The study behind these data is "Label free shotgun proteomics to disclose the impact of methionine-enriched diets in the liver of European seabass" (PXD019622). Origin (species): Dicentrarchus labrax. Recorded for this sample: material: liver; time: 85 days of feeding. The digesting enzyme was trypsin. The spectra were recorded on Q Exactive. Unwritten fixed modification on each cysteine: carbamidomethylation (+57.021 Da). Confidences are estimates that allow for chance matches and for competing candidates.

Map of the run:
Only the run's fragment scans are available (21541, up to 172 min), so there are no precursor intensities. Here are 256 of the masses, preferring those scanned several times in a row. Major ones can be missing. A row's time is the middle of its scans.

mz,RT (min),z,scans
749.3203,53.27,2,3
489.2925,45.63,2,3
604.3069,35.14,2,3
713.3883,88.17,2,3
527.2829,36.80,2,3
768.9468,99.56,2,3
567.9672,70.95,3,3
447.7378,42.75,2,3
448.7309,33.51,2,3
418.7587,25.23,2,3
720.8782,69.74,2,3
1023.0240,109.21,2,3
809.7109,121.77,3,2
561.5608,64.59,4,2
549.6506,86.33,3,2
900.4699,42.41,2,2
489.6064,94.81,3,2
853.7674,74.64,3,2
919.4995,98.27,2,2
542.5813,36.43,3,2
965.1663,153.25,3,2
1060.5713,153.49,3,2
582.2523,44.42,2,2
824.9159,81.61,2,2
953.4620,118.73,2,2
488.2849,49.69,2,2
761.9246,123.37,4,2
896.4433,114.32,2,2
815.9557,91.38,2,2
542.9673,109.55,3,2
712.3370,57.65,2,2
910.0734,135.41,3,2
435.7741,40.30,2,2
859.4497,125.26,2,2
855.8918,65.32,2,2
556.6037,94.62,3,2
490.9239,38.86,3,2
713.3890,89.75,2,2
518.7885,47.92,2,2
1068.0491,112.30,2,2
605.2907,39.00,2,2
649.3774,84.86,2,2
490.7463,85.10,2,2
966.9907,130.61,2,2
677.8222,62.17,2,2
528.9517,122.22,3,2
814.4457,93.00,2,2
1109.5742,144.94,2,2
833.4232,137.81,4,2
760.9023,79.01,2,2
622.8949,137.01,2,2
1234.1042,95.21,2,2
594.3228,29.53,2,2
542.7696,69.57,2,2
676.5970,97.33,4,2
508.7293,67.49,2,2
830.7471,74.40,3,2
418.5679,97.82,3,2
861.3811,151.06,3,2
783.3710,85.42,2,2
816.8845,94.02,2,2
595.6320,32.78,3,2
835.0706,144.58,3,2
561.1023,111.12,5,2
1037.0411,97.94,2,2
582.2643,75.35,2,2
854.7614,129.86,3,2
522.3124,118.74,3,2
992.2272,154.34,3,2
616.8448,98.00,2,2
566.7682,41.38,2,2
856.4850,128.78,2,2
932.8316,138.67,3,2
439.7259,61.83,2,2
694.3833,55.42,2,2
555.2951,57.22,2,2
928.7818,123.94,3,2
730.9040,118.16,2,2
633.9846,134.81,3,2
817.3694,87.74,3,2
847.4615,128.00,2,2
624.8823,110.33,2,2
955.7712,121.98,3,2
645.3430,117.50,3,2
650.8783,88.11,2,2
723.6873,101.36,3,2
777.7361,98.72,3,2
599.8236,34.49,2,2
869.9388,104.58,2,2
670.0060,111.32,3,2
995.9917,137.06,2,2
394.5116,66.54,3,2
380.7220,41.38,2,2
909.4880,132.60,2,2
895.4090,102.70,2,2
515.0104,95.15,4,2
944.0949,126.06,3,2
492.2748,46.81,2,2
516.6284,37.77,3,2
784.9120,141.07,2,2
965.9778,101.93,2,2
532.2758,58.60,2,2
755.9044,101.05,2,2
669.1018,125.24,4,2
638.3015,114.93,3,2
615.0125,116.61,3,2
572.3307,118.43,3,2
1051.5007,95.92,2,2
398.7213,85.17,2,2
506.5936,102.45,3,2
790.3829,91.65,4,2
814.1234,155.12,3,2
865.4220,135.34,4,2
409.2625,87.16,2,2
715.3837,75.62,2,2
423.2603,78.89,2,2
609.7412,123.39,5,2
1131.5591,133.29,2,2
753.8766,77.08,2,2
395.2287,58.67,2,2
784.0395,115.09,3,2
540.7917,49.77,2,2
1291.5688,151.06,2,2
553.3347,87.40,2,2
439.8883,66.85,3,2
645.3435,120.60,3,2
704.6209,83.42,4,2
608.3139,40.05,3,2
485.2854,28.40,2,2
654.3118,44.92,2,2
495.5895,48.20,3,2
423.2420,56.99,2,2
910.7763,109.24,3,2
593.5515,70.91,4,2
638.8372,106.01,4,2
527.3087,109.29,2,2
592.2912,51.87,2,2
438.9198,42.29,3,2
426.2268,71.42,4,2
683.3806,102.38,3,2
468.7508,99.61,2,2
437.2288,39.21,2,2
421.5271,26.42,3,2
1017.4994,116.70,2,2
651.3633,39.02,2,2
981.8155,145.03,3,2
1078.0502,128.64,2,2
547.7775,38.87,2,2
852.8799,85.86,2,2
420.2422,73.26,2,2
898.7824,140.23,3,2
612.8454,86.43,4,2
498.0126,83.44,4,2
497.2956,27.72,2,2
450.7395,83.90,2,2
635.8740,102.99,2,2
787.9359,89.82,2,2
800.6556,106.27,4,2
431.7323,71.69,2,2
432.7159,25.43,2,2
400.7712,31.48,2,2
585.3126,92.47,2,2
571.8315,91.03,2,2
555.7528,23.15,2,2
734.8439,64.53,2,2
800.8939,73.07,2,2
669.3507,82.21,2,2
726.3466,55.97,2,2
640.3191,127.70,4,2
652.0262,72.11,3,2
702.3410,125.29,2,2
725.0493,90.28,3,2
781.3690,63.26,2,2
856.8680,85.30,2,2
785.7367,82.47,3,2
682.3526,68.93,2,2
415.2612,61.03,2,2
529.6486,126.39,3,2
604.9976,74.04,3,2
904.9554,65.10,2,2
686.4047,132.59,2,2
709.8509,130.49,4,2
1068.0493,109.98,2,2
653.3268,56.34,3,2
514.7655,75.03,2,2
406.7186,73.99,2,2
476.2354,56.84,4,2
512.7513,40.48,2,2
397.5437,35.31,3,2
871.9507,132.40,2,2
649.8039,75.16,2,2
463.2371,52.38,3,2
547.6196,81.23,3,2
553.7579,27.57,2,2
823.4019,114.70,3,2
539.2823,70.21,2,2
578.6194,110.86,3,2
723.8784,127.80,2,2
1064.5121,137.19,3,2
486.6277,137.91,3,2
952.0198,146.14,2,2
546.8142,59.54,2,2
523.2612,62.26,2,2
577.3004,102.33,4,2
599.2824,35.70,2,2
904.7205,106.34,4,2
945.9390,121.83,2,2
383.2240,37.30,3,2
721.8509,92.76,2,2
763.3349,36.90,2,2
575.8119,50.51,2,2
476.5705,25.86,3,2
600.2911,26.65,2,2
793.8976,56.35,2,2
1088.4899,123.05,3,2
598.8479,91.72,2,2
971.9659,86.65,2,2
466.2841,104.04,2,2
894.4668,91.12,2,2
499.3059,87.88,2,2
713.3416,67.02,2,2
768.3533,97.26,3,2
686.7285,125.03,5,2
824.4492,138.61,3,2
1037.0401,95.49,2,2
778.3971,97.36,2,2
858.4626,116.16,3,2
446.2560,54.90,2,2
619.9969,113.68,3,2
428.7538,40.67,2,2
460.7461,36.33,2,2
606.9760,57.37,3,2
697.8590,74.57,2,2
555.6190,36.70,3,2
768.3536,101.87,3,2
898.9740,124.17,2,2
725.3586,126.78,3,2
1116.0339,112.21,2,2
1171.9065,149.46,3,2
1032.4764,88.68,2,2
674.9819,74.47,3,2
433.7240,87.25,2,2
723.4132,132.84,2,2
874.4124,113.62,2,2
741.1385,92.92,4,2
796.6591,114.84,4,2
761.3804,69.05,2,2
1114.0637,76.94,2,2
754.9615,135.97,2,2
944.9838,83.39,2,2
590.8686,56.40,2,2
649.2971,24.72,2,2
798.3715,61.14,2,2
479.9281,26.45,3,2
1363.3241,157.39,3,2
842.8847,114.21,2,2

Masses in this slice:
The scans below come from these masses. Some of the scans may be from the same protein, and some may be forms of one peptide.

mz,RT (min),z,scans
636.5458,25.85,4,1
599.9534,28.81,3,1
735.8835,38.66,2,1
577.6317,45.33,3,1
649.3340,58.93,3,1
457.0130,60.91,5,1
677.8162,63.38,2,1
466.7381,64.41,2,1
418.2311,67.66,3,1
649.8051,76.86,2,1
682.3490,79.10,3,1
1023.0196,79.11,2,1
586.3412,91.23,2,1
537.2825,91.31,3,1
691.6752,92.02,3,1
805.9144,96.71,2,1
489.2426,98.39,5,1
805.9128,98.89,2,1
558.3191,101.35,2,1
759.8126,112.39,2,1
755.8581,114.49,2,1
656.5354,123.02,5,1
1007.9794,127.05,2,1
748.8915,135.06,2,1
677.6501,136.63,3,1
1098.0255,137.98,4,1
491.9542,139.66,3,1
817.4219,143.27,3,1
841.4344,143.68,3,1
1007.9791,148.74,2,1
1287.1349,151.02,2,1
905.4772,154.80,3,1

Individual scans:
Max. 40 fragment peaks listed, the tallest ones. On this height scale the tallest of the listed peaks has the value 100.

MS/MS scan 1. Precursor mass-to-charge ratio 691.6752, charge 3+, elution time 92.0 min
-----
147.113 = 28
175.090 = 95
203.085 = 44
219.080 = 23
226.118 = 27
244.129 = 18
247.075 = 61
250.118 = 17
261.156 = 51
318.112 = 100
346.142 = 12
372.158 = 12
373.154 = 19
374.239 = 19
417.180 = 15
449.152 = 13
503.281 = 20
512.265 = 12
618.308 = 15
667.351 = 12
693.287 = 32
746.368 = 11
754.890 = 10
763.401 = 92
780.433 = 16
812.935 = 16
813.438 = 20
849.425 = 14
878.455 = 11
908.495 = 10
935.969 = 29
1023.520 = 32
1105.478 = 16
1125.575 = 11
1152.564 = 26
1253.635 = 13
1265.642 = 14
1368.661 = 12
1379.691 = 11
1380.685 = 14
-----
Peaks accounted for:
147.113 y1+ +K
261.156 y2+ +N
374.239 y3+ +L
503.281 y4+ +E
618.308 y5+ +D
746.368 y6+ +Q
763.401 y13++
812.935 y14++ +V
878.455 y15++ +M
935.969 y16++ +D
203.085 b2+ +AM
318.112 b3+ +D
449.152 b4+ +M
244.129 y2-NH3+
754.890 y13-NH3++
175.090 a2+
219.080 internal MD-CO
247.075 internal MD
346.142 internal DMV
667.351 internal PLRDNA
813.438 y14++ M+1
Sequence: AMDMVPLRDNALQDELNK (prob. 0.99)
From: Actinin alpha 4 (actn4, A0A8C4H9R5)

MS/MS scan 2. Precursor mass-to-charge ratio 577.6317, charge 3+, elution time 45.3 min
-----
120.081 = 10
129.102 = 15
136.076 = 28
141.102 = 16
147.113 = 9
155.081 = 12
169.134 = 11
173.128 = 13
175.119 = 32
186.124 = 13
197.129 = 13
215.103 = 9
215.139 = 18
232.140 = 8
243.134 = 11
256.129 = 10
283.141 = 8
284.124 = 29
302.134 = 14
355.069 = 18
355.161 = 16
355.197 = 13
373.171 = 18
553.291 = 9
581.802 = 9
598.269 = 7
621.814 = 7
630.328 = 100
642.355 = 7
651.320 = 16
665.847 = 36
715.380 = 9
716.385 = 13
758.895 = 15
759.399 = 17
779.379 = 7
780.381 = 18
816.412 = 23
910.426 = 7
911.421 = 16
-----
Peaks accounted for:
175.119 y1+ +R
553.291 y10++
581.802 y11++ +G
630.328 y12++ +P
665.847 y13++ +A
715.380 y14++ +V
758.895 y15++ +S
816.412 y16++ +N(+0.98)
215.103 b2+ +VN(+0.98)
302.134 b3+ +S
621.814 y12-NH3++
284.124 b3-H2O+
155.081 internal PG
169.134 internal PV-CO
197.129 internal PV
355.197 internal SVAP
373.171 internal N(+0.98)SVA
120.081 immonium F
759.399 y15++ M+1
Sequence: VN(+0.98)SVAPGPVSGTEGFRR (prob. 0.99)
From: Peroxisomal 2,4-dienoyl-CoA reductase [(3E)-enoyl-CoA-producing] (decr2, A0A8C4GJ35)

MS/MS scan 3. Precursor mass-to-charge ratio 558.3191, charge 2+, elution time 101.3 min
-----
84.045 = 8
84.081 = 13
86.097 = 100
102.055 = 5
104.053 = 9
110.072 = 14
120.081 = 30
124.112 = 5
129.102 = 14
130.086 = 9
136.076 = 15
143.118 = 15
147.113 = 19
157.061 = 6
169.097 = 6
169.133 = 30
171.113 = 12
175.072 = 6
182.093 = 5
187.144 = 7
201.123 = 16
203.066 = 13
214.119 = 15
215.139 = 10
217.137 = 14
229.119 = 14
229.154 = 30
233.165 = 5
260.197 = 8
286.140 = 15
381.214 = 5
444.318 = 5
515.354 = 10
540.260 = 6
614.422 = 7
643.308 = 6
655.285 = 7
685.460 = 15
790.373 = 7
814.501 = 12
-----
Peaks accounted for:
147.113 y1+ +K
260.197 y2+ +L
444.318 y4+ +AL
515.354 y5+ +A
614.422 y6+ +V
685.460 y7+ +A
814.501 y8+ +E
203.066 b2+ +SD
129.102 y1-H2O+
130.086 y1-NH3+
175.072 a2+
84.045 immonium E-H2O
84.081 immonium K-NH3
86.097 immonium L/I
102.055 immonium E
Sequence: SDVEAVAALLK (prob. 0.99)
From: Essential for reactive oxygen species protein (LOC127373738, E6ZGI6)

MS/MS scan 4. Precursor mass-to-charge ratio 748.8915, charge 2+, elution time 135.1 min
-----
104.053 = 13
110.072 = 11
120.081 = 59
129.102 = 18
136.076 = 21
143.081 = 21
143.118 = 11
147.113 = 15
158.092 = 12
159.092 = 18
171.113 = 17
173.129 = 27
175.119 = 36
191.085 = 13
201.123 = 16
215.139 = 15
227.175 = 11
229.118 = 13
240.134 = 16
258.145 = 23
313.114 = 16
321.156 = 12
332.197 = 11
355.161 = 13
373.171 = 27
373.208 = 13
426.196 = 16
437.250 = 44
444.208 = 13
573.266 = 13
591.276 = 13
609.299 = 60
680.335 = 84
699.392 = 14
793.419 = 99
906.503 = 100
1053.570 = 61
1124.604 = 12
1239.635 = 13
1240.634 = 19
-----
Peaks accounted for:
175.119 y1+ +R
437.250 y3+ +VY
609.299 y5+ +GD
680.335 y6+ +A
793.419 y7+ +L
906.503 y8+ +L
1053.570 y9+ +F
1124.604 y10+ +A
1239.635 y11+ +D
258.145 b3+ +SGL
373.171 b4+ +D
444.208 b5+ +A
591.276 b6+ +F
158.092 y1-NH3+
321.156 y2-NH3+
240.134 b3-H2O+
355.161 b4-H2O+
426.196 b5-H2O+
573.266 b6-H2O+
143.118 internal GL-CO
171.113 internal GL
201.123 internal LD-CO
227.175 internal LL
229.118 internal LD
332.197 internal AFL
120.081 immonium F
136.076 immonium Y
1240.634 y11+ M+1
Sequence: SGLDAFLLAGDVYR (prob. 0.99)
From: Phenylalanine--tRNA ligase, mitochondrial (fars2, A0A8C4HAG6)

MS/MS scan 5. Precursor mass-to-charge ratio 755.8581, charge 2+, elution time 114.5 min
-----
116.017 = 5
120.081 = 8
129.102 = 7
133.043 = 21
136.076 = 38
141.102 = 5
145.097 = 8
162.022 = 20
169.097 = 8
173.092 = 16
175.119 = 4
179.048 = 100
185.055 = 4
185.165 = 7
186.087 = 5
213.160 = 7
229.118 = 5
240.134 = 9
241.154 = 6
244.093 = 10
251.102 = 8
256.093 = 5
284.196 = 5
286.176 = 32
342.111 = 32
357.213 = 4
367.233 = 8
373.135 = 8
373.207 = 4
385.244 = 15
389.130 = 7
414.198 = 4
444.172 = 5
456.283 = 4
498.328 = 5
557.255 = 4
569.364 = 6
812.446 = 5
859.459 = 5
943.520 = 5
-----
Peaks accounted for:
179.048 y1+ +C
342.111 y2+ +Y
173.092 b2+ +TA
286.176 b3+ +I
385.244 b4+ +V
498.328 b5+ +L
569.364 b6+ +A
812.446 b8+ +NE
367.233 b4-H2O+
145.097 a2+
185.165 internal IV-CO
186.087 internal AN
213.160 internal IV
229.118 internal ID
244.093 internal NE
284.196 internal AIV
373.135 internal NEE
444.172 internal ANEE
133.043 immonium C(cam)
136.076 immonium Y
Sequence: TAIVLANEEIDYC (prob. 0.99)
From: 1,4-alpha-glucan branching enzyme (gbe1b, A0A8C4IFB1)

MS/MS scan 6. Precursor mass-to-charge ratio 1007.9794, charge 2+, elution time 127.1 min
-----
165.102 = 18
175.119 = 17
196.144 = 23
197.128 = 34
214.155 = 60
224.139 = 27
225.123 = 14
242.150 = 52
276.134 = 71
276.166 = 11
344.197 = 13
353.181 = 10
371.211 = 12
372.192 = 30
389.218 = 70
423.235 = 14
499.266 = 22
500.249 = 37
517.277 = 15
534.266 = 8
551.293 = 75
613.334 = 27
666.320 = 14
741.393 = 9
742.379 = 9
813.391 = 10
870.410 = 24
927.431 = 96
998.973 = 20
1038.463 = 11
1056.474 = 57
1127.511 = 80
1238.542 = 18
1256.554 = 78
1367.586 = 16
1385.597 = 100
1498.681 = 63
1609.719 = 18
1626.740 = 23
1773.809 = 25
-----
Peaks accounted for:
175.119 y1+ +R
276.166 y2+ +T
423.235 y3+ +F
551.293 y4+ +Q
666.320 y5+ +D
813.391 y6+ +F
870.410 y7+ +G
927.431 y8+ +G
1056.474 y9+ +E
1127.511 y10+ +A
1256.554 y11+ +E
1385.597 y12+ +E
1498.681 y13+ +L
1626.740 y14+ +Q
1773.809 y15+ +F
242.150 b2+ +QL
389.218 b3+ +F
517.277 b4+ +Q
534.266 y4-NH3+
1038.463 y9-H2O+
1238.542 y11-H2O+
1367.586 y12-H2O+
1609.719 y14-NH3+
224.139 b2-H2O+
225.123 b2-NH3+
371.211 b3-H2O+
372.192 b3-NH3+
499.266 b4-H2O+
500.249 b4-NH3+
613.334 b5-NH3+
741.393 b6-H2O+
742.379 b6-NH3+
214.155 a2+
998.973 prec-H2O++
276.134 internal FQ
Sequence: QLFQLEEAEGGFDQFTR (prob. 0.99)
From: 1,4-alpha-glucan branching enzyme (gbe1b, A0A8C4IFB1)

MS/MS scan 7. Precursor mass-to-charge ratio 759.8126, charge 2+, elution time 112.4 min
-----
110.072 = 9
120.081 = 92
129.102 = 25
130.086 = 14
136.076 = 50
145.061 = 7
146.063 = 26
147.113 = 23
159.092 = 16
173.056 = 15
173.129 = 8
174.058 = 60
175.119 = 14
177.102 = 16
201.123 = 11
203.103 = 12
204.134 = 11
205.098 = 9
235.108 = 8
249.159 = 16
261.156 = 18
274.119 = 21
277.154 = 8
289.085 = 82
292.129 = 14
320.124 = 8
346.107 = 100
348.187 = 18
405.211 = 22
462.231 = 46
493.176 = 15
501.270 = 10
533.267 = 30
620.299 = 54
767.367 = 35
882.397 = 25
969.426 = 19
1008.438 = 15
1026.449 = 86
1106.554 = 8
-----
Peaks accounted for:
147.113 y1+ +K
204.134 y2+ +G
261.156 y3+ +G
348.187 y4+ +S
405.211 y5+ +G
462.231 y6+ +G
533.267 y7+ +A
620.299 y8+ +S
767.367 y9+ +F
882.397 y10+ +D
969.426 y11+ +S
1026.449 y12+ +G
174.058 b1+ +(+42.01)-M
289.085 b2+ +D
346.107 b3+ +G
493.176 b4+ +F
129.102 y1-H2O+
130.086 y1-NH3+
1008.438 y12-H2O+
146.063 a1+
145.061 internal GS
173.056 internal DG
177.102 internal GF-CO
205.098 internal GF
235.108 internal FS
274.119 internal FGS-H2O
292.129 internal FGS
320.124 internal DGF
120.081 immonium F
Sequence: (+42.01)-MDGFGSDFSAGGSGGK (prob. 0.99)
From: Mitochondrial import inner membrane translocase subunit (timm13, A0A8P4G4K1)

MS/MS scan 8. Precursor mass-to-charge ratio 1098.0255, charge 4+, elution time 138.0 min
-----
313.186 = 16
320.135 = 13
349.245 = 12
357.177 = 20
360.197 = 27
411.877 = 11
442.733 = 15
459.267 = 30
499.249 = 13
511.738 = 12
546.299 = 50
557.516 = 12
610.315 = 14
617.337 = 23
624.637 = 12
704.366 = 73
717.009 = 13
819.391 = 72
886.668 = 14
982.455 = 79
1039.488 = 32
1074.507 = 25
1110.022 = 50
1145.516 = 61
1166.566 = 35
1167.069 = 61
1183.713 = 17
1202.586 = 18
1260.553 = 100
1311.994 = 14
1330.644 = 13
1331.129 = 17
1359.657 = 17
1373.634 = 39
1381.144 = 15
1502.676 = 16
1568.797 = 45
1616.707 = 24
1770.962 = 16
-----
Peaks accounted for:
360.197 y3+ +NAR
459.267 y4+ +V
546.299 y5+ +S
617.337 y6+ +A
704.366 y7+ +S
819.391 y8+ +D
982.455 y9+ +Y
1145.516 y10+ +Y
1260.553 y11+ +D
1373.634 y12+ +L
1502.676 y13+ +E
1616.707 y14+ +N
1074.507 b19++
1110.022 b20++ +A
1166.566 b21++ +I
1330.644 b24++ +AQE
320.135 b3-H2O+
313.186 internal QIA
357.177 internal VEQ
1167.069 b21++ M+1
Sequence: HEAFESDLAAHQDRVEQIAAIAQELNELDYYDSASVNAR (prob. 0.90)
From: Actinin alpha 4 (actn4, A0A8C4H9R5)

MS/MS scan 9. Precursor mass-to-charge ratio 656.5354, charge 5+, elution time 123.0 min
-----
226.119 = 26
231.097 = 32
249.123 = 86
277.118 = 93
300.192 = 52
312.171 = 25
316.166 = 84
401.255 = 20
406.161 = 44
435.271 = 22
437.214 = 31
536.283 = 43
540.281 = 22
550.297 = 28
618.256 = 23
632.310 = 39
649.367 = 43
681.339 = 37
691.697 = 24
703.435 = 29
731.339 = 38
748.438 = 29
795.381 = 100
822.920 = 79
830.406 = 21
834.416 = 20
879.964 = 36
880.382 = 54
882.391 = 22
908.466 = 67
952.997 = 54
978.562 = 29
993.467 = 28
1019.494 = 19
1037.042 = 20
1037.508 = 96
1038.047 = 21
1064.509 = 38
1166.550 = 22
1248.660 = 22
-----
Peaks accounted for:
437.214 y3+ +FDR
536.283 y4+ +V
649.367 y5+ +I
748.438 y6+ +V
1248.660 y10+
822.920 y14++
952.997 y16++ +FI
1037.042 y18++ +PA
691.697 y18+++
231.097 b2+ +TE
880.382 b7+
993.467 b8+ +L
1064.509 b9+ +A
316.166 internal PAF
Sequence: TEDKYGWLAAAPAFISATHQEDKVIVFDR (prob. 0.90)
From: 1,4-alpha-glucan branching enzyme (gbe1b, A0A8C4IFB1)

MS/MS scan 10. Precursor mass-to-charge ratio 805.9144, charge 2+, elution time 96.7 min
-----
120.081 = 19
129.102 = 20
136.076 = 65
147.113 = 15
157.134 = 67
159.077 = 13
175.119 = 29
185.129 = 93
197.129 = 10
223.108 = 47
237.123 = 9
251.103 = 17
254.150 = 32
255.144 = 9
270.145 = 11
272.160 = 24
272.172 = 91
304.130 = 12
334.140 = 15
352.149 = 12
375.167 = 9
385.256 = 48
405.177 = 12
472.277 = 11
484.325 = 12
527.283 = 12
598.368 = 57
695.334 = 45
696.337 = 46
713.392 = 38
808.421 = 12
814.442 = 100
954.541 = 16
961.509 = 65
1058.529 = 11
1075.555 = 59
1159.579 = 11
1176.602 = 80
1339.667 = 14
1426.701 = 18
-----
Peaks accounted for:
175.119 y1+ +R
272.172 y2+ +P
385.256 y3+ +L
484.325 y4+ +V
598.368 y5+ +N
713.392 y6+ +N(+0.98)
814.442 y7+ +T
961.509 y8+ +F
1075.555 y9+ +N
1176.602 y10+ +T
1426.701 y12+ +SY
185.129 b2+ +IA
272.160 b3+ +S
255.144 y2-NH3+
1058.529 y9-NH3+
1159.579 y10-NH3+
254.150 b3-H2O+
157.134 a2+
159.077 internal AS
223.108 internal SY-CO
251.103 internal SY
334.140 internal SYT-H2O
352.149 internal SYT
120.081 immonium F
136.076 immonium Y
Sequence: IASYTNFTN(+0.98)NVLPR (prob. 0.95)
From: 1,4-alpha-glucan branching enzyme (gbe1b, A0A8C4IFB1)

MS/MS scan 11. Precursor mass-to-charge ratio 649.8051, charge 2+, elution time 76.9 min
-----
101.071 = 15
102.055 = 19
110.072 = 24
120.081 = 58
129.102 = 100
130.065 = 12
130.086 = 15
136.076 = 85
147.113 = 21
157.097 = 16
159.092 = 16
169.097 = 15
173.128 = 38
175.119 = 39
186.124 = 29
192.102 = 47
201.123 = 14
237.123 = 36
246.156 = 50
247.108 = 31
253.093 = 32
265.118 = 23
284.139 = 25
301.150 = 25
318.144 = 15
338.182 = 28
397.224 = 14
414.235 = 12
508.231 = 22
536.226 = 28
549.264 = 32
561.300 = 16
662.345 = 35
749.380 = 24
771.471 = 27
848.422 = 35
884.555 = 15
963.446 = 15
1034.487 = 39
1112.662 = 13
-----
Peaks accounted for:
175.119 y1+ +R
246.156 y2+ +A
561.300 y5+ +SLD
662.345 y6+ +T
848.422 y7+ +W
963.446 y8+ +D
1034.487 y9+ +A
265.118 b2+ +YT
247.108 b2-H2O+
318.144 b3-H2O+
237.123 a2+
136.076 immonium Y
159.092 immonium W
Sequence: YTADWTSLDAR (prob. 0.99)
From: Alpha-L-fucosidase (LOC127357702, A0A8C4H0D8)

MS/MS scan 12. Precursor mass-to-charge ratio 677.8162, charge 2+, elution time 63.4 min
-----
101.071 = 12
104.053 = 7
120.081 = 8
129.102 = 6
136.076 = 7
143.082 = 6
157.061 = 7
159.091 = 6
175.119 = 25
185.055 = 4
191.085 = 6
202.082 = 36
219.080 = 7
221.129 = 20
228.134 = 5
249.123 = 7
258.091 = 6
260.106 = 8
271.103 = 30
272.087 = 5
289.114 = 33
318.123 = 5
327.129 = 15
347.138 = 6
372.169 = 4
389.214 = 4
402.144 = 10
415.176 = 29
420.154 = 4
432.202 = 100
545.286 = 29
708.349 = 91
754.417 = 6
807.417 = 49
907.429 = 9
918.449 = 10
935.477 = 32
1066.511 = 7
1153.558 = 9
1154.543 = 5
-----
Peaks accounted for:
175.119 y1+ +R
432.202 y3+ +PC
545.286 y4+ +I
708.349 y5+ +Y
807.417 y6+ +V
935.477 y7+ +Q
1066.511 y8+ +M
1153.558 y9+ +S
202.082 b2+ +SN
289.114 b3+ +S
420.154 b4+ +M
318.123 y2-NH3+
415.176 y3-NH3+
918.449 y7-NH3+
185.055 b2-NH3+
271.103 b3-H2O+
272.087 b3-NH3+
402.144 b4-H2O+
191.085 internal SM-CO
219.080 internal SM
228.134 internal QV
258.091 internal PC
260.106 internal MQ
347.138 internal SMQ
101.071 immonium Q
104.053 immonium M
136.076 immonium Y
Sequence: SNSMQVYIPCR (prob. 0.99)
From: 1,4-alpha-glucan branching enzyme (gbe1b, A0A8C4IFB1)

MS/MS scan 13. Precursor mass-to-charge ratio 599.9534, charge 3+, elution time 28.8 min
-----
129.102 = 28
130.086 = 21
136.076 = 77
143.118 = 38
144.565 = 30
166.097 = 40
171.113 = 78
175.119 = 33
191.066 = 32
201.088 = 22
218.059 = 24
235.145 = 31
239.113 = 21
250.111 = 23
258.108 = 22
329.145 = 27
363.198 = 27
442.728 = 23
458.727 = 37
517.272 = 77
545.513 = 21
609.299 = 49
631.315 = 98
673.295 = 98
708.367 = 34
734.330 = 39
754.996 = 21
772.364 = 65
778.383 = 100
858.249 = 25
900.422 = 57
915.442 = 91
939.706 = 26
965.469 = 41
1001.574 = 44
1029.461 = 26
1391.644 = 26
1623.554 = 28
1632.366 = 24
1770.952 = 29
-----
Peaks accounted for:
175.119 y1+ +R
517.272 y5+
631.315 y6+ +N
778.383 y7+ +F
915.442 y8+ +H
239.113 b2+ +HT
Sequence: HTGCVNTLHFNPSGTR (prob. 0.90)
From: DDB1-and CUL4-associated factor 8 (dcaf8, A0A8C4I984)

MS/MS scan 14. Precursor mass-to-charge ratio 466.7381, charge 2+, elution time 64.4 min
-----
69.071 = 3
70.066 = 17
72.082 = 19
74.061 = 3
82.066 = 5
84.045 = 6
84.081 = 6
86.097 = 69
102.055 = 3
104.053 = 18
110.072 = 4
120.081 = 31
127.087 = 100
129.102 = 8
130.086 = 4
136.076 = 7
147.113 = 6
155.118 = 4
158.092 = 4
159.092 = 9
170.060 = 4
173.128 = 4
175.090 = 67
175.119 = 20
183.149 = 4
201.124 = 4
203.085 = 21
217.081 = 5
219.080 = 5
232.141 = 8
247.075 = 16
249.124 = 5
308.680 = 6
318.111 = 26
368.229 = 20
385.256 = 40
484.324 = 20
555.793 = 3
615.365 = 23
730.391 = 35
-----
Peaks accounted for:
175.119 y1+ +R
385.256 y3+ +PL
484.324 y4+ +V
615.365 y5+ +M
730.391 y6+ +D
203.085 b2+ +AM
318.111 b3+ +D
158.092 y1-NH3+
368.229 y3-NH3+
175.090 a2+
219.080 internal MD-CO
247.075 internal MD
70.066 immonium P
72.082 immonium V
86.097 immonium L/I
104.053 immonium M
Sequence: AMDMVPLR (prob. 0.99)
From: Actinin alpha 4 (actn4, A0A8C4H9R5)

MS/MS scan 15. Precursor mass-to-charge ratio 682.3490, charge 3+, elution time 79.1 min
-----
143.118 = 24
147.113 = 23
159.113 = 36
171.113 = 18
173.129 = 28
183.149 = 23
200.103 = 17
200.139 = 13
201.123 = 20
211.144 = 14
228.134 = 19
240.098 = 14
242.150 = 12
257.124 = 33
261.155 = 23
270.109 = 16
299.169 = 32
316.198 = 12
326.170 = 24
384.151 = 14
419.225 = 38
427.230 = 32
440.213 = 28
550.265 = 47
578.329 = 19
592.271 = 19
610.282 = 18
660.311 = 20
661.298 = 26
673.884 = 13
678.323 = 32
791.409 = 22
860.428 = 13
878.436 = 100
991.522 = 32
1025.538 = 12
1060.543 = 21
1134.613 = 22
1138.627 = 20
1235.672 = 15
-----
Peaks accounted for:
147.113 y1+ +K
261.155 y2+ +N
419.225 y4+ +GT
550.265 y5+ +M
678.323 y6+ +Q
791.409 y7+ +L
878.436 y8+ +S
991.522 y9+ +I
171.113 b2+ +VA
299.169 b3+ +Q
427.230 b4+ +Q
660.311 y6-H2O+
661.298 y6-NH3+
860.428 y8-H2O+
143.118 a2+
173.129 internal IS-CO
183.149 internal PL-CO
200.103 internal AQ
201.123 internal IS
211.144 internal PL
242.150 internal LQ
257.124 internal QQ
326.170 internal PLD
440.213 internal PLDN
Sequence: VAQQPLDNSTISLQMGTNK (prob. 0.99)
From: Calponin (A0A8P4KNC0)

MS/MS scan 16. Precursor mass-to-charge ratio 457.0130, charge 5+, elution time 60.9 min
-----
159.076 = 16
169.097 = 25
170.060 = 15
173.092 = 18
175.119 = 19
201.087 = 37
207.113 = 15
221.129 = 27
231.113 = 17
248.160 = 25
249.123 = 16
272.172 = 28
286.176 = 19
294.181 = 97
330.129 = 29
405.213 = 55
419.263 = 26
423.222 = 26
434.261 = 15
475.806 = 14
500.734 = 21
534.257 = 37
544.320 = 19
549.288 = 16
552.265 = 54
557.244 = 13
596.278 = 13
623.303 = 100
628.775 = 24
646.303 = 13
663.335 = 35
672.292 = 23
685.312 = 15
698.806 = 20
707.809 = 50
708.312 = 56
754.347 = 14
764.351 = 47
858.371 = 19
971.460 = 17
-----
Peaks accounted for:
294.181 y2+ +FK
423.222 y3+ +E
552.265 y4+ +E
623.303 y5+ +A
754.347 y6+ +M
159.076 b2+ +AS
557.244 b5+ +FNH
672.292 b12++
707.809 b13++ +A
764.351 b14++ +L
405.213 y3-H2O+
534.257 y4-H2O+
698.806 b13-H2O++
173.092 internal AE-CO
201.087 internal AE
330.129 internal AEE
708.312 b13++ M+1
Sequence: ASFNHFDKDHSGALMAEEFK (prob. 0.90)
From: Actinin alpha 4 (actn4, A0A8C4H9R5)

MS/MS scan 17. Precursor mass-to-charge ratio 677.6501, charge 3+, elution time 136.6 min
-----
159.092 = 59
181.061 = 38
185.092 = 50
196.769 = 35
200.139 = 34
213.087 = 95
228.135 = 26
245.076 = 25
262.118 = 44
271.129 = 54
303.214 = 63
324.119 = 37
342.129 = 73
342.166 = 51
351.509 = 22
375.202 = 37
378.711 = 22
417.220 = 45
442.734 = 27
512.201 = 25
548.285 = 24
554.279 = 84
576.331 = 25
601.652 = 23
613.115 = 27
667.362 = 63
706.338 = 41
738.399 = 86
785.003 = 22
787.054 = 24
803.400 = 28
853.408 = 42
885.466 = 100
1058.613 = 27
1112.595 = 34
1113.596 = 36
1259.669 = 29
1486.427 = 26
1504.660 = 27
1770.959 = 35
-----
Peaks accounted for:
417.220 y3+ +QNR
554.279 y4+ +H
667.362 y5+ +I
738.399 y6+ +A
885.466 y7+ +F
1112.595 y9+ +NL
1259.669 y10+ +F
245.076 b2+ +ED
342.129 b3+ +P
548.285 y9-NH3++
324.119 b3-H2O+
375.202 internal FNL
159.092 immonium W
1113.596 y9+ M+1
Sequence: EDPDEWFNLFAIHQNR (prob. 0.99)
From: Double-strand break repair protein (mre11a, A0A8C4GTU0)

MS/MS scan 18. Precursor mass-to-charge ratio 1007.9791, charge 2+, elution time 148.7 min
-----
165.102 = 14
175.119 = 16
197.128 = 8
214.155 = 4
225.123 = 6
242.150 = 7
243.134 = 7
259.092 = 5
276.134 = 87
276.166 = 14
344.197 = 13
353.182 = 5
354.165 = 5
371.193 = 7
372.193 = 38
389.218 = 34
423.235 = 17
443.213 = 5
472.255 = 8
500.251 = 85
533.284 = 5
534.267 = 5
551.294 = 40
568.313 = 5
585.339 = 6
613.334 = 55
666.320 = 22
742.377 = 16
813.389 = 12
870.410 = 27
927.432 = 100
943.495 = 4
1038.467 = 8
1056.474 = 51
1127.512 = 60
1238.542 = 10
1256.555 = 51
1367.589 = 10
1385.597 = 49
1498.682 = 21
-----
Same precursor as scan 6, but 22 min later. Recurring here: that scan's y6+, y7+, y8+, y9+, y10+, y11+, y12+ and y13+.
Peaks accounted for:
175.119 y1+ +R
276.166 y2+ +T
423.235 y3+ +F
551.294 y4+ +Q
666.320 y5+ +D
813.389 y6+ +F
870.410 y7+ +G
927.432 y8+ +G
1056.474 y9+ +E
1127.512 y10+ +A
1256.555 y11+ +E
1385.597 y12+ +E
1498.682 y13+ +L
242.150 b2+ +QL
389.218 b3+ +F
533.284 y4-H2O+
534.267 y4-NH3+
1038.467 y9-H2O+
1238.542 y11-H2O+
1367.589 y12-H2O+
225.123 b2-NH3+
372.193 b3-NH3+
500.251 b4-NH3+
613.334 b5-NH3+
742.377 b6-NH3+
214.155 a2+
243.134 internal LE
259.092 internal EE
276.134 internal FQ
353.182 internal QLE-H2O
371.193 internal QLE
443.213 internal LEEA
Sequence: QLFQLEEAEGGFDQFTR (prob. 0.99)
From: 1,4-alpha-glucan branching enzyme (gbe1b, A0A8C4IFB1)

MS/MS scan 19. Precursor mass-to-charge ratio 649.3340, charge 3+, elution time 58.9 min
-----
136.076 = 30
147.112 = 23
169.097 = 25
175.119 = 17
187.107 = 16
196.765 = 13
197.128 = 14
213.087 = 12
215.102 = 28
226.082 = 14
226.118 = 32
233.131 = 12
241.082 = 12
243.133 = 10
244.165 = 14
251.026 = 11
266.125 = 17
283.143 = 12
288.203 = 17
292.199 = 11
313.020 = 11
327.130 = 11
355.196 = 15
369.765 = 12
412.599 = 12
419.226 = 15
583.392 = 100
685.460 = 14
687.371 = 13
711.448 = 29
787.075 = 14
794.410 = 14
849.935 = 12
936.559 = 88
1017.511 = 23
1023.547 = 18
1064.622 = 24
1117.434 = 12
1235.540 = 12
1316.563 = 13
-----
Peaks accounted for:
175.119 y1+ +R
288.203 y2+ +L
583.392 y5+ +PVV
292.199 y5++
711.448 y6+ +Q
936.559 y8+ +PQ
1064.622 y9+ +Q
215.102 b2+ +VD
1235.540 b10+
187.107 a2+
197.128 internal PV
226.118 internal QP
266.125 internal HQ
Sequence: VDQESWHQPQQPVVLR (prob. 0.90)
From: Zinc finger, ZZ-type with EF hand domain 1 (zzef1, A0A8P4KKN0)

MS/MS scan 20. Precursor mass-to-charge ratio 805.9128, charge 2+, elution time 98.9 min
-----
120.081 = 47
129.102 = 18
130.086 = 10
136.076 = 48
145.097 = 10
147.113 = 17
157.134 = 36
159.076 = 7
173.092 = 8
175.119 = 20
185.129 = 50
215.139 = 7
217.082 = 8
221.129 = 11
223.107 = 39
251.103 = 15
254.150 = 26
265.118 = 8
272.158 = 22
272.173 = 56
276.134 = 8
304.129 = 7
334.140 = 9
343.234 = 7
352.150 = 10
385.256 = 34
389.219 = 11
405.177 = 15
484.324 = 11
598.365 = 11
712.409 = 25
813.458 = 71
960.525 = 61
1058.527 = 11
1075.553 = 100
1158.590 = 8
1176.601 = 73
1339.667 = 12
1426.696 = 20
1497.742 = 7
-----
Same precursor as scan 10, but 2 min later. A modification may sit on another residue here, which would move the fragments between the two sites. Shared peaks include scan 10's y1+, y2+, y3+, y4+, y5+, y9+, y10+ and y12+.
Peaks accounted for:
175.119 y1+ +R
272.173 y2+ +P
385.256 y3+ +L
484.324 y4+ +V
598.365 y5+ +N
712.409 y6+ +N
813.458 y7+ +T
960.525 y8+ +F
1075.553 y9+ +N(+0.98)
1176.601 y10+ +T
1426.696 y12+ +SY
1497.742 y13+ +A
185.129 b2+ +IA
272.158 b3+ +S
1058.527 y9-NH3+
1158.590 y10-H2O+
254.150 b3-H2O+
157.134 a2+
159.076 internal AS
217.082 internal TN(+0.98)
223.107 internal SY-CO
251.103 internal SY
265.118 internal YT
334.140 internal SYT-H2O
352.150 internal SYT
120.081 immonium F
136.076 immonium Y
Sequence: IASYTN(+0.98)FTNNVLPR (prob. 0.99)
From: 1,4-alpha-glucan branching enzyme (gbe1b, A0A8C4IFB1)

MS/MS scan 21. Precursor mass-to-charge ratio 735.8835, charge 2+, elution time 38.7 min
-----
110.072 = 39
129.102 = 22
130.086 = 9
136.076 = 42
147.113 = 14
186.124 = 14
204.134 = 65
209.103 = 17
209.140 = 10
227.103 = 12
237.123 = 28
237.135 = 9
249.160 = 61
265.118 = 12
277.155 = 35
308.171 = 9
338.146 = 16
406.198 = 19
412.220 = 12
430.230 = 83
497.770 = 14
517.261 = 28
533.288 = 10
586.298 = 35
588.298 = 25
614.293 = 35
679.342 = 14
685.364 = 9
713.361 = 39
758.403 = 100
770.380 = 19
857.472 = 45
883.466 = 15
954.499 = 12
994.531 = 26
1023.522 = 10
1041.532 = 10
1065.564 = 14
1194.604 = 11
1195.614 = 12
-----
Peaks accounted for:
147.113 y1+ +K
204.134 y2+ +G
430.230 y4+ +PE
517.261 y5+ +S
588.298 y6+ +A
758.403 y8+ +GI
857.472 y9+ +V
994.531 y10+ +H
497.770 y10++
1065.564 y11+ +A
533.288 y11++
1194.604 y12+ +E
679.342 y13++ +Y
277.155 b2+ +IY
406.198 b3+ +E
614.293 b5+ +AH
713.361 b6+ +V
770.380 b7+ +G
883.466 b8+ +I
954.499 b9+ +A
1041.532 b10+ +S
129.102 y1-H2O+
130.086 y1-NH3+
186.124 y2-H2O+
412.220 y4-H2O+
1023.522 b10-H2O+
249.160 a2+
586.298 a5+
685.364 a6+
209.103 internal AH
209.140 internal HV-CO
227.103 internal PE
237.135 internal HV
308.171 internal AHV
338.146 internal EAH
110.072 immonium H
136.076 immonium Y
1195.614 y12+ M+1
Sequence: IYEAHVGIASPEGK (prob. 0.99)
From: 1,4-alpha-glucan branching enzyme (gbe1b, A0A8C4IFB1)

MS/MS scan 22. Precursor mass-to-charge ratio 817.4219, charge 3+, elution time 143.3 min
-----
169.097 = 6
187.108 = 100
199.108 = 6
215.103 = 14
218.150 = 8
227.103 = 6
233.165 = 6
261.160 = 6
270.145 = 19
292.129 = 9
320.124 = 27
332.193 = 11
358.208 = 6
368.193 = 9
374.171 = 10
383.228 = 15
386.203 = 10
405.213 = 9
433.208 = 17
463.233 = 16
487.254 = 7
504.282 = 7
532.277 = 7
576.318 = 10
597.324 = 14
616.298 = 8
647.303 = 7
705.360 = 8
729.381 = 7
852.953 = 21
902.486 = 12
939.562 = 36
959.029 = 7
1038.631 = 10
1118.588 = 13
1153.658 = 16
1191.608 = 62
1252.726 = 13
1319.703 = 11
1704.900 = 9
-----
Peaks accounted for:
218.150 y2+ +AK
332.193 y3+ +N
463.233 y4+ +M
576.318 y5+ +I
705.360 y6+ +E
1191.608 y10+
1319.703 y11+ +K
1704.900 y16+
852.953 y16++
902.486 y17++ +V
959.029 y18++ +L
1118.588 y21++ +DGF
215.103 b2+ +DV
647.303 b6+
187.108 a2+
199.108 internal PE-CO
227.103 internal PE
233.165 internal FL-CO
261.160 internal FL
320.124 internal DGF
374.171 internal PEF
433.208 internal DGFL
487.254 internal PEFI
616.298 internal PEFIE
729.381 internal PEFIEI
Sequence: DVDGFLVGGASLKPEFIEIMNAK (prob. 0.90)
From: Triosephosphate isomerase (tpi1b, A0A8C4EEL3)

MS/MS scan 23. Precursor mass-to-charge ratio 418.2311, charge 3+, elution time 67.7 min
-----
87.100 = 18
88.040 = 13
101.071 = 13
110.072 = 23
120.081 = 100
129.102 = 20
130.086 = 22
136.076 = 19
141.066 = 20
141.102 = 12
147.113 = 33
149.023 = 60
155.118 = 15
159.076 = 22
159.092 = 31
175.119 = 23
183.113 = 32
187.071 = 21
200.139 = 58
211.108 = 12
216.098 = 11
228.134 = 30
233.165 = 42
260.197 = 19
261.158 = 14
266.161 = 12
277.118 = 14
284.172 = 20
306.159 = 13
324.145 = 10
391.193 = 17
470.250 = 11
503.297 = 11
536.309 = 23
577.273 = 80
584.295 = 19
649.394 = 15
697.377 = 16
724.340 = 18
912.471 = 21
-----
Peaks accounted for:
147.113 y1+ +K
284.172 y2+ +H
470.250 y3+ +W
584.295 y4+ +N
697.377 y5+ +L
912.471 y7+ +SQ
228.134 b2+ +IN
129.102 y1-H2O+
130.086 y1-NH3+
266.161 y2-H2O+
211.108 b2-NH3+
200.139 a2+
101.071 immonium Q
110.072 immonium H
159.092 immonium W
Sequence: INLSQLNWHK (prob. 0.99)
From: Calponin (A0A8P4KNC0)

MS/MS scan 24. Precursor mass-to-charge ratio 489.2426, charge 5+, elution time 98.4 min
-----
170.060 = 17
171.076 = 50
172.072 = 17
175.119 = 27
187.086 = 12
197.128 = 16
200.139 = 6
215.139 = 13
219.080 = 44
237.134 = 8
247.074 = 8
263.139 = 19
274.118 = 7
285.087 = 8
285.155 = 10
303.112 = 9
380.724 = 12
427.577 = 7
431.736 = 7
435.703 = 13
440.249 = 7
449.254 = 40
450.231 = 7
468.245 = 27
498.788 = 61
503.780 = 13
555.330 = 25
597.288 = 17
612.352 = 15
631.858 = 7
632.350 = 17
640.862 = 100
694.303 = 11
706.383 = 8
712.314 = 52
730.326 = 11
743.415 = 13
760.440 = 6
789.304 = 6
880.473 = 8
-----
Peaks accounted for:
175.119 y1+ +R
760.440 y6+
380.724 y6++
449.254 y7++ +H
498.788 y8++ +V
555.330 y9++ +I
612.352 y10++ +N
640.862 y11++ +G
427.577 y11+++
706.383 y12++ +M
730.326 b6+
743.415 y6-NH3+
880.473 y7-NH3+
440.249 y7-H2O++
631.858 y11-H2O++
632.350 y11-NH3++
468.245 b4-H2O+
597.288 b5-H2O+
712.314 b6-H2O+
215.139 a2+
172.072 internal GN
219.080 internal DM-CO
237.134 internal VH
247.074 internal DM
285.155 internal GNI
303.112 internal MGN
Sequence: ELKDEDWDMGNIVHTLTNRR (prob. 0.90)
From: 1,4-alpha-glucan branching enzyme (gbe1b, A0A8C4IFB1)

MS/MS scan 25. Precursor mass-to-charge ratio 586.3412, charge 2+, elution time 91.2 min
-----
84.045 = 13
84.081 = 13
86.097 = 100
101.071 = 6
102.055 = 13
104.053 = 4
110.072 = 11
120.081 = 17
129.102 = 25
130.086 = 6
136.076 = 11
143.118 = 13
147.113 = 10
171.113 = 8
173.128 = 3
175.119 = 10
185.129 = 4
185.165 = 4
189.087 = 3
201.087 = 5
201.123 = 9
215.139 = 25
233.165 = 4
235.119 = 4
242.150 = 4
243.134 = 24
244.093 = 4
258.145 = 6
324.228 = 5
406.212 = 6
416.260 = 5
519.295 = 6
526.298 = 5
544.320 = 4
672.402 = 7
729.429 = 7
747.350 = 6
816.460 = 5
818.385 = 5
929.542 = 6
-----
Peaks accounted for:
147.113 y1+ +K
406.212 y3+ +MQ
519.295 y4+ +L
729.429 y6+ +PI
816.460 y7+ +S
929.542 y8+ +I
243.134 b2+ +IE
129.102 y1-H2O+
130.086 y1-NH3+
258.145 y2-NH3+
215.139 a2+
173.128 internal IS-CO
201.123 internal IS
324.228 internal PIL
84.045 immonium E-H2O
84.081 immonium K-NH3
86.097 immonium L/I
101.071 immonium Q
102.055 immonium E
104.053 immonium M
Sequence: IEISPILMQK (prob. 0.99)
From: Double-strand break repair protein (mre11a, A0A8C4GTU0)

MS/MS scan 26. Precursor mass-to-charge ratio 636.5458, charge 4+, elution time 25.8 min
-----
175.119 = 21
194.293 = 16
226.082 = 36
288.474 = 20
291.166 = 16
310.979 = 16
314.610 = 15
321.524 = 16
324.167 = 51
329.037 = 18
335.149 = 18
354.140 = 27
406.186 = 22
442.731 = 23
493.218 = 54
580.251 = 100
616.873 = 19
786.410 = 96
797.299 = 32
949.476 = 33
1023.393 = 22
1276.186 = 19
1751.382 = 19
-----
Peaks accounted for:
175.119 y1+ +R
335.149 y2+ +C
406.186 y3+ +A
493.218 y4+ +S
580.251 y5+ +S
797.299 y7+ +GC
1023.393 y9+ +PE
226.082 b2-H2O+
354.140 b4-H2O+
Sequence: ENAGAAEKPITIHSTPEGCSSACR (prob. 0.90)
From: Insulin-like growth factor 2 mRNA binding protein 2a (igf2bp2a, A0A8C4HY24)

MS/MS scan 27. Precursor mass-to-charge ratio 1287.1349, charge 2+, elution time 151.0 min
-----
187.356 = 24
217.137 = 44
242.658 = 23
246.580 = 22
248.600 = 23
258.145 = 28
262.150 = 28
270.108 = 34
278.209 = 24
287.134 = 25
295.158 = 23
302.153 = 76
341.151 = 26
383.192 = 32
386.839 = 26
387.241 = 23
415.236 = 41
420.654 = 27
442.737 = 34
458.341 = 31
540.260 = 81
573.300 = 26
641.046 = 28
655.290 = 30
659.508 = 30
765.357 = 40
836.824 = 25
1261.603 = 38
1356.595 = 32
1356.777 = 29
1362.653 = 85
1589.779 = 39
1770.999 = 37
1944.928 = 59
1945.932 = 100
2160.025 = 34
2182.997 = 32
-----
Peaks accounted for:
262.150 y2+ +SR
540.260 y4+ +FM
655.290 y5+ +D
1261.603 y10+
1362.653 y11+ +T
1589.779 y14+ +GAV
1944.928 y18+
302.153 b3+ +IMG
415.236 b4+ +I
217.137 a2+
387.241 a4+
1945.932 y18+ M+1
Sequence: IMGIVDPNGSGAVTFQAFIDFMSR (prob. 0.90)
From: Actinin alpha 4 (actn4, A0A8C4H9R5)

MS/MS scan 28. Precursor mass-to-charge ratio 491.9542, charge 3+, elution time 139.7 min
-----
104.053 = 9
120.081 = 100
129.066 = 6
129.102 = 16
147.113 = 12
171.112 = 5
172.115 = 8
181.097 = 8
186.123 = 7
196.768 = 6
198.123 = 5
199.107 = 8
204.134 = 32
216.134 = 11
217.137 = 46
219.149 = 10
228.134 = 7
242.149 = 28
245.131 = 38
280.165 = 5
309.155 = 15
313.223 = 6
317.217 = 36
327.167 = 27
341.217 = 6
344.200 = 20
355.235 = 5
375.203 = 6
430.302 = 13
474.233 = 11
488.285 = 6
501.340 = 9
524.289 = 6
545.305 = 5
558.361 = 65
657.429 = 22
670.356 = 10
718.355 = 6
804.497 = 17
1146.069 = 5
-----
Peaks accounted for:
147.113 y1+ +K
204.134 y2+ +G
317.217 y3+ +I
430.302 y4+ +I
501.340 y5+ +A
558.361 y6+ +G
657.429 y7+ +V
804.497 y8+ +F
245.131 b2+ +ML
344.200 b3+ +V
670.356 b6+ +PTQ
129.102 y1-H2O+
186.123 y2-H2O+
524.289 b5-H2O+
217.137 a2+
129.066 internal GA
171.112 internal IG
181.097 internal PT-H2O
199.107 internal PT
228.134 internal VGA
242.149 internal GAI
309.155 internal PTQ-H2O
327.167 internal PTQ
341.217 internal VGAI
355.235 internal GAII
375.203 internal QFV
474.233 internal PTQF
104.053 immonium M
120.081 immonium F
Sequence: MLVPTQFVGAIIGK (prob. 0.99)
From: Insulin-like growth factor 2 mRNA binding protein 2a (igf2bp2a, A0A8C4HY24)

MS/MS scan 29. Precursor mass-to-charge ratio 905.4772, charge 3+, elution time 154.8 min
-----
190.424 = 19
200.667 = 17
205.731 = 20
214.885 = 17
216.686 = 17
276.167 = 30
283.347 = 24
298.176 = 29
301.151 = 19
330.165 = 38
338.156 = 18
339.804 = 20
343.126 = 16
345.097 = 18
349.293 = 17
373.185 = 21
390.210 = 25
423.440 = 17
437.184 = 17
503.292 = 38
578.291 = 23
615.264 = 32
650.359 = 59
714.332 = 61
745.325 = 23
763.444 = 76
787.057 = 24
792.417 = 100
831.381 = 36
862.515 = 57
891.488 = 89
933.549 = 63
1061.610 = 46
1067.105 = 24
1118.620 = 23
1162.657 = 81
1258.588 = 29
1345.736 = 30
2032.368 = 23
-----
Peaks accounted for: -
Sequence: unassigned

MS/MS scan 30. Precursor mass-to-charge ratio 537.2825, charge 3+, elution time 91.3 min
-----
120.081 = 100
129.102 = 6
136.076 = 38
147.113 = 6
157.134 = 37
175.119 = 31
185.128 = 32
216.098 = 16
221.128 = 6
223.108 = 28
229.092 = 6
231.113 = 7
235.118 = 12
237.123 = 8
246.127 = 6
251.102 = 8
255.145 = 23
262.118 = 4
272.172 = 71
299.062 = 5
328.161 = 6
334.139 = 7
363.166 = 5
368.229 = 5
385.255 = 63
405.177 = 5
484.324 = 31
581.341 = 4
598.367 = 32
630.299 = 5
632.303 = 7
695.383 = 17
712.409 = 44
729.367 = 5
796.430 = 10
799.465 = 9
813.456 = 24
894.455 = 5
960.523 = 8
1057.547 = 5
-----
Against scan 20, the neutral mass is about 0.99 Da lighter. Shared peaks include scan 20's y1+, y2+, y3+, y4+, y5+, y6+, y7+ and y8+.
Peaks accounted for:
175.119 y1+ +R
272.172 y2+ +P
385.255 y3+ +L
484.324 y4+ +V
598.367 y5+ +N
712.409 y6+ +N
813.456 y7+ +T
960.523 y8+ +F
185.128 b2+ +IA
255.145 y2-NH3+
368.229 y3-NH3+
581.341 y5-NH3+
695.383 y6-NH3+
796.430 y7-NH3+
1057.547 y9-NH3+
632.303 b6-H2O+
157.134 a2+
216.098 internal TN
223.108 internal SY-CO
229.092 internal NN
251.102 internal SY
262.118 internal NF
328.161 internal NNV
363.166 internal TNF
120.081 immonium F
136.076 immonium Y
Sequence: IASYTNFTNNVLPR (prob. 0.99)
From: 1,4-alpha-glucan branching enzyme (gbe1b, A0A8C4IFB1)

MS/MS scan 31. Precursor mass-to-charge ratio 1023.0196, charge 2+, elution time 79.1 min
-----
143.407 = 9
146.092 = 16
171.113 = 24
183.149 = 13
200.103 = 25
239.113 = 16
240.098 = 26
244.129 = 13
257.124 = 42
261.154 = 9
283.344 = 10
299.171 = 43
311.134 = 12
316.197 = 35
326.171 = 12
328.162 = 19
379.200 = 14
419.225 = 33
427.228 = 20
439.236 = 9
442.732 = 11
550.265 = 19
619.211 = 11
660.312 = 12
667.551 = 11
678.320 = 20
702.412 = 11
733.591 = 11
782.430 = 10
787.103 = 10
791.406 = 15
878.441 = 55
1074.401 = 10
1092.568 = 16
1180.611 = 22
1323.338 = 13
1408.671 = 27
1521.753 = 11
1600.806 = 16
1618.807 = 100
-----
Same neutral mass as scan 15, at another charge and at about the same time. The peaks in common include scan 15's b3+, b4+, y2+, y4+, y5+, y6+, y7+ and y8+.
Peaks accounted for:
261.154 y2+ +NK
419.225 y4+ +GT
550.265 y5+ +M
678.320 y6+ +Q
791.406 y7+ +L
878.441 y8+ +S
1092.568 y10+ +TI
1408.671 y13+ +DNS
1521.753 y14+ +L
1618.807 y15+ +P
171.113 b2+ +VA
299.171 b3+ +Q
427.228 b4+ +Q
244.129 y2-NH3+
660.312 y6-H2O+
1600.806 y15-H2O+
200.103 internal AQ
257.124 internal QQ
326.171 internal PLD
328.162 internal AQQ
Sequence: VAQQPLDNSTISLQMGTNK (prob. 0.99)
From: Calponin (A0A8P4KNC0)

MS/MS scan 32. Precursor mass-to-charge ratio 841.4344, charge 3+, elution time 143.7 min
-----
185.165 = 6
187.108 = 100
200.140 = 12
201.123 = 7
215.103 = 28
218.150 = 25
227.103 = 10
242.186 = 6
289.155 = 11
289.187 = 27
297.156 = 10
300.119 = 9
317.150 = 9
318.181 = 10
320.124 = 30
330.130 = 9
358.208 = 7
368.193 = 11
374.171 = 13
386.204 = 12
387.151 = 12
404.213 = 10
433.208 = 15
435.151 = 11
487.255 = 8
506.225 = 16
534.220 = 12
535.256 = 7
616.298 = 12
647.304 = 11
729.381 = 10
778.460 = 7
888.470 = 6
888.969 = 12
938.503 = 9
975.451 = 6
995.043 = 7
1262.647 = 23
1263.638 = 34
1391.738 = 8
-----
Compared with scan 22, the neutral mass is about 72.04 Da heavier. Recurring here: that scan's b2+ and b6+. Moved by the same mass, divided by the ion's charge: scan 22's y10+ to 1263.638 (y11+ here), y11+ to 1391.738 (y12+ here), y16++ to 888.969 (y17++ here), y17++ to 938.503 (y18++ here), y18++ to 995.043 (y19++ here).
Peaks accounted for:
218.150 y2+ +KA
289.187 y3+ +A
404.213 y4+ +N(+0.98)
535.256 y5+ +M
1263.638 y11+
1391.738 y12+ +K
888.969 y17++
938.503 y18++ +V
995.043 y19++ +L
215.103 b2+ +DV
330.130 b3+ +D
387.151 b4+ +G
534.220 b5+ +F
647.304 b6+ +L
200.140 y2-H2O+
201.123 y2-NH3+
386.204 y4-H2O+
187.108 a2+
506.225 a5+
227.103 internal PE
242.186 internal LK
318.181 internal GFL
320.124 internal DGF
374.171 internal PEF
433.208 internal DGFL
487.255 internal PEFI
616.298 internal PEFIE
729.381 internal PEFIEI
Sequence: DVDGFLVGGASLKPEFIEIMN(+0.98)AKA (prob. 0.99)
From: Triosephosphate isomerase (tpi1b, A0A8C4EEL3)

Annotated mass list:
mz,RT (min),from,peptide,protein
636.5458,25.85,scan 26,ENAGAAEKPITIHSTPEGCSSACR,igf2bp2a
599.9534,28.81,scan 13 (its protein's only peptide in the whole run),HTGCVNTLHFNPSGTR,dcaf8 (rests on one peptide)
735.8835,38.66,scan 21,IYEAHVGIASPEGK,gbe1b
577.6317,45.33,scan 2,VN(+0.98)SVAPGPVSGTEGFRR,decr2
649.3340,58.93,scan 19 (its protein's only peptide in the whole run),VDQESWHQPQQPVVLR,zzef1 (rests on one peptide)
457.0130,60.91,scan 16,ASFNHFDKDHSGALMAEEFK,actn4
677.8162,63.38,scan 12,SNSMQVYIPCR,gbe1b
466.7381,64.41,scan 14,AMDMVPLR,actn4
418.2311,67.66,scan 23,INLSQLNWHK,Calponin (A0A8P4KNC0)
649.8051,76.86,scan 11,YTADWTSLDAR,Alpha-L-fucosidase (A0A8C4H0D8)
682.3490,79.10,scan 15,VAQQPLDNSTISLQMGTNK,Calponin (A0A8P4KNC0)
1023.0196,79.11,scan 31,VAQQPLDNSTISLQMGTNK,Calponin (A0A8P4KNC0)
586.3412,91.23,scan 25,IEISPILMQK,mre11a
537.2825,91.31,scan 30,IASYTNFTNNVLPR,gbe1b
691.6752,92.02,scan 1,AMDMVPLRDNALQDELNK,actn4
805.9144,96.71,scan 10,IASYTNFTN(+0.98)NVLPR,gbe1b
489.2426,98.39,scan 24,ELKDEDWDMGNIVHTLTNRR,gbe1b
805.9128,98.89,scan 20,IASYTN(+0.98)FTNNVLPR,gbe1b
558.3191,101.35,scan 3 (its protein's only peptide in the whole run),SDVEAVAALLK,Essential for reactive oxygen species protein (E6ZGI6) (rests on one peptide)
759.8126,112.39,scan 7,(+42.01)-MDGFGSDFSAGGSGGK,timm13
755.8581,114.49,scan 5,TAIVLANEEIDYC,gbe1b
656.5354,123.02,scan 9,TEDKYGWLAAAPAFISATHQEDKVIVFDR,gbe1b
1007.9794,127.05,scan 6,QLFQLEEAEGGFDQFTR,gbe1b
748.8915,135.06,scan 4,SGLDAFLLAGDVYR,fars2
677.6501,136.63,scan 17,EDPDEWFNLFAIHQNR,mre11a
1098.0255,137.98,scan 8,HEAFESDLAAHQDRVEQIAAIAQELNELDYYDSASVNAR,actn4
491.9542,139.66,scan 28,MLVPTQFVGAIIGK,igf2bp2a
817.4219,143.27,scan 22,DVDGFLVGGASLKPEFIEIMNAK,tpi1b
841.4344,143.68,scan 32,DVDGFLVGGASLKPEFIEIMN(+0.98)AKA,tpi1b
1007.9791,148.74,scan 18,QLFQLEEAEGGFDQFTR,gbe1b
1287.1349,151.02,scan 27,IMGIVDPNGSGAVTFQAFIDFMSR,actn4
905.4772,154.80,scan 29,unlabelled,-

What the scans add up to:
- Scans 1, 8, 14, 16 and 27: 5 peptides of Actinin alpha 4 (actn4, A0A8C4H9R5). These scans cover residues 444-482, 614-631, 760-779 and 802-825 of its 899 residues.
- Scans 5, 6, 9, 10, 12, 18, 20, 21, 24 and 30: 7 peptides of 1,4-alpha-glucan branching enzyme (gbe1b, A0A8C4IFB1). These scans cover residues 40-56, 184-211, 434-453, 575-603 and 665-688 of its 689 residues.
- Scans 15, 23 and 31: 2 peptides of Calponin (A0A8P4KNC0). These scans cover residues 73-82 and 233-251 of its 317 residues.
- Scans 17 and 25: 2 peptides of Double-strand break repair protein (mre11a, A0A8C4GTU0). These scans cover residues 162-171 and 205-220 of its 698 residues.
- Scans 22 and 32: 2 peptides of Triosephosphate isomerase (tpi1b, A0A8C4EEL3). These scans cover residues 224-247 of its 247 residues.
- Scans 26 and 28: 2 peptides of Insulin-like growth factor 2 mRNA binding protein 2a (igf2bp2a, A0A8C4HY24). These scans cover residues 203-216 and 238-261 of its 611 residues.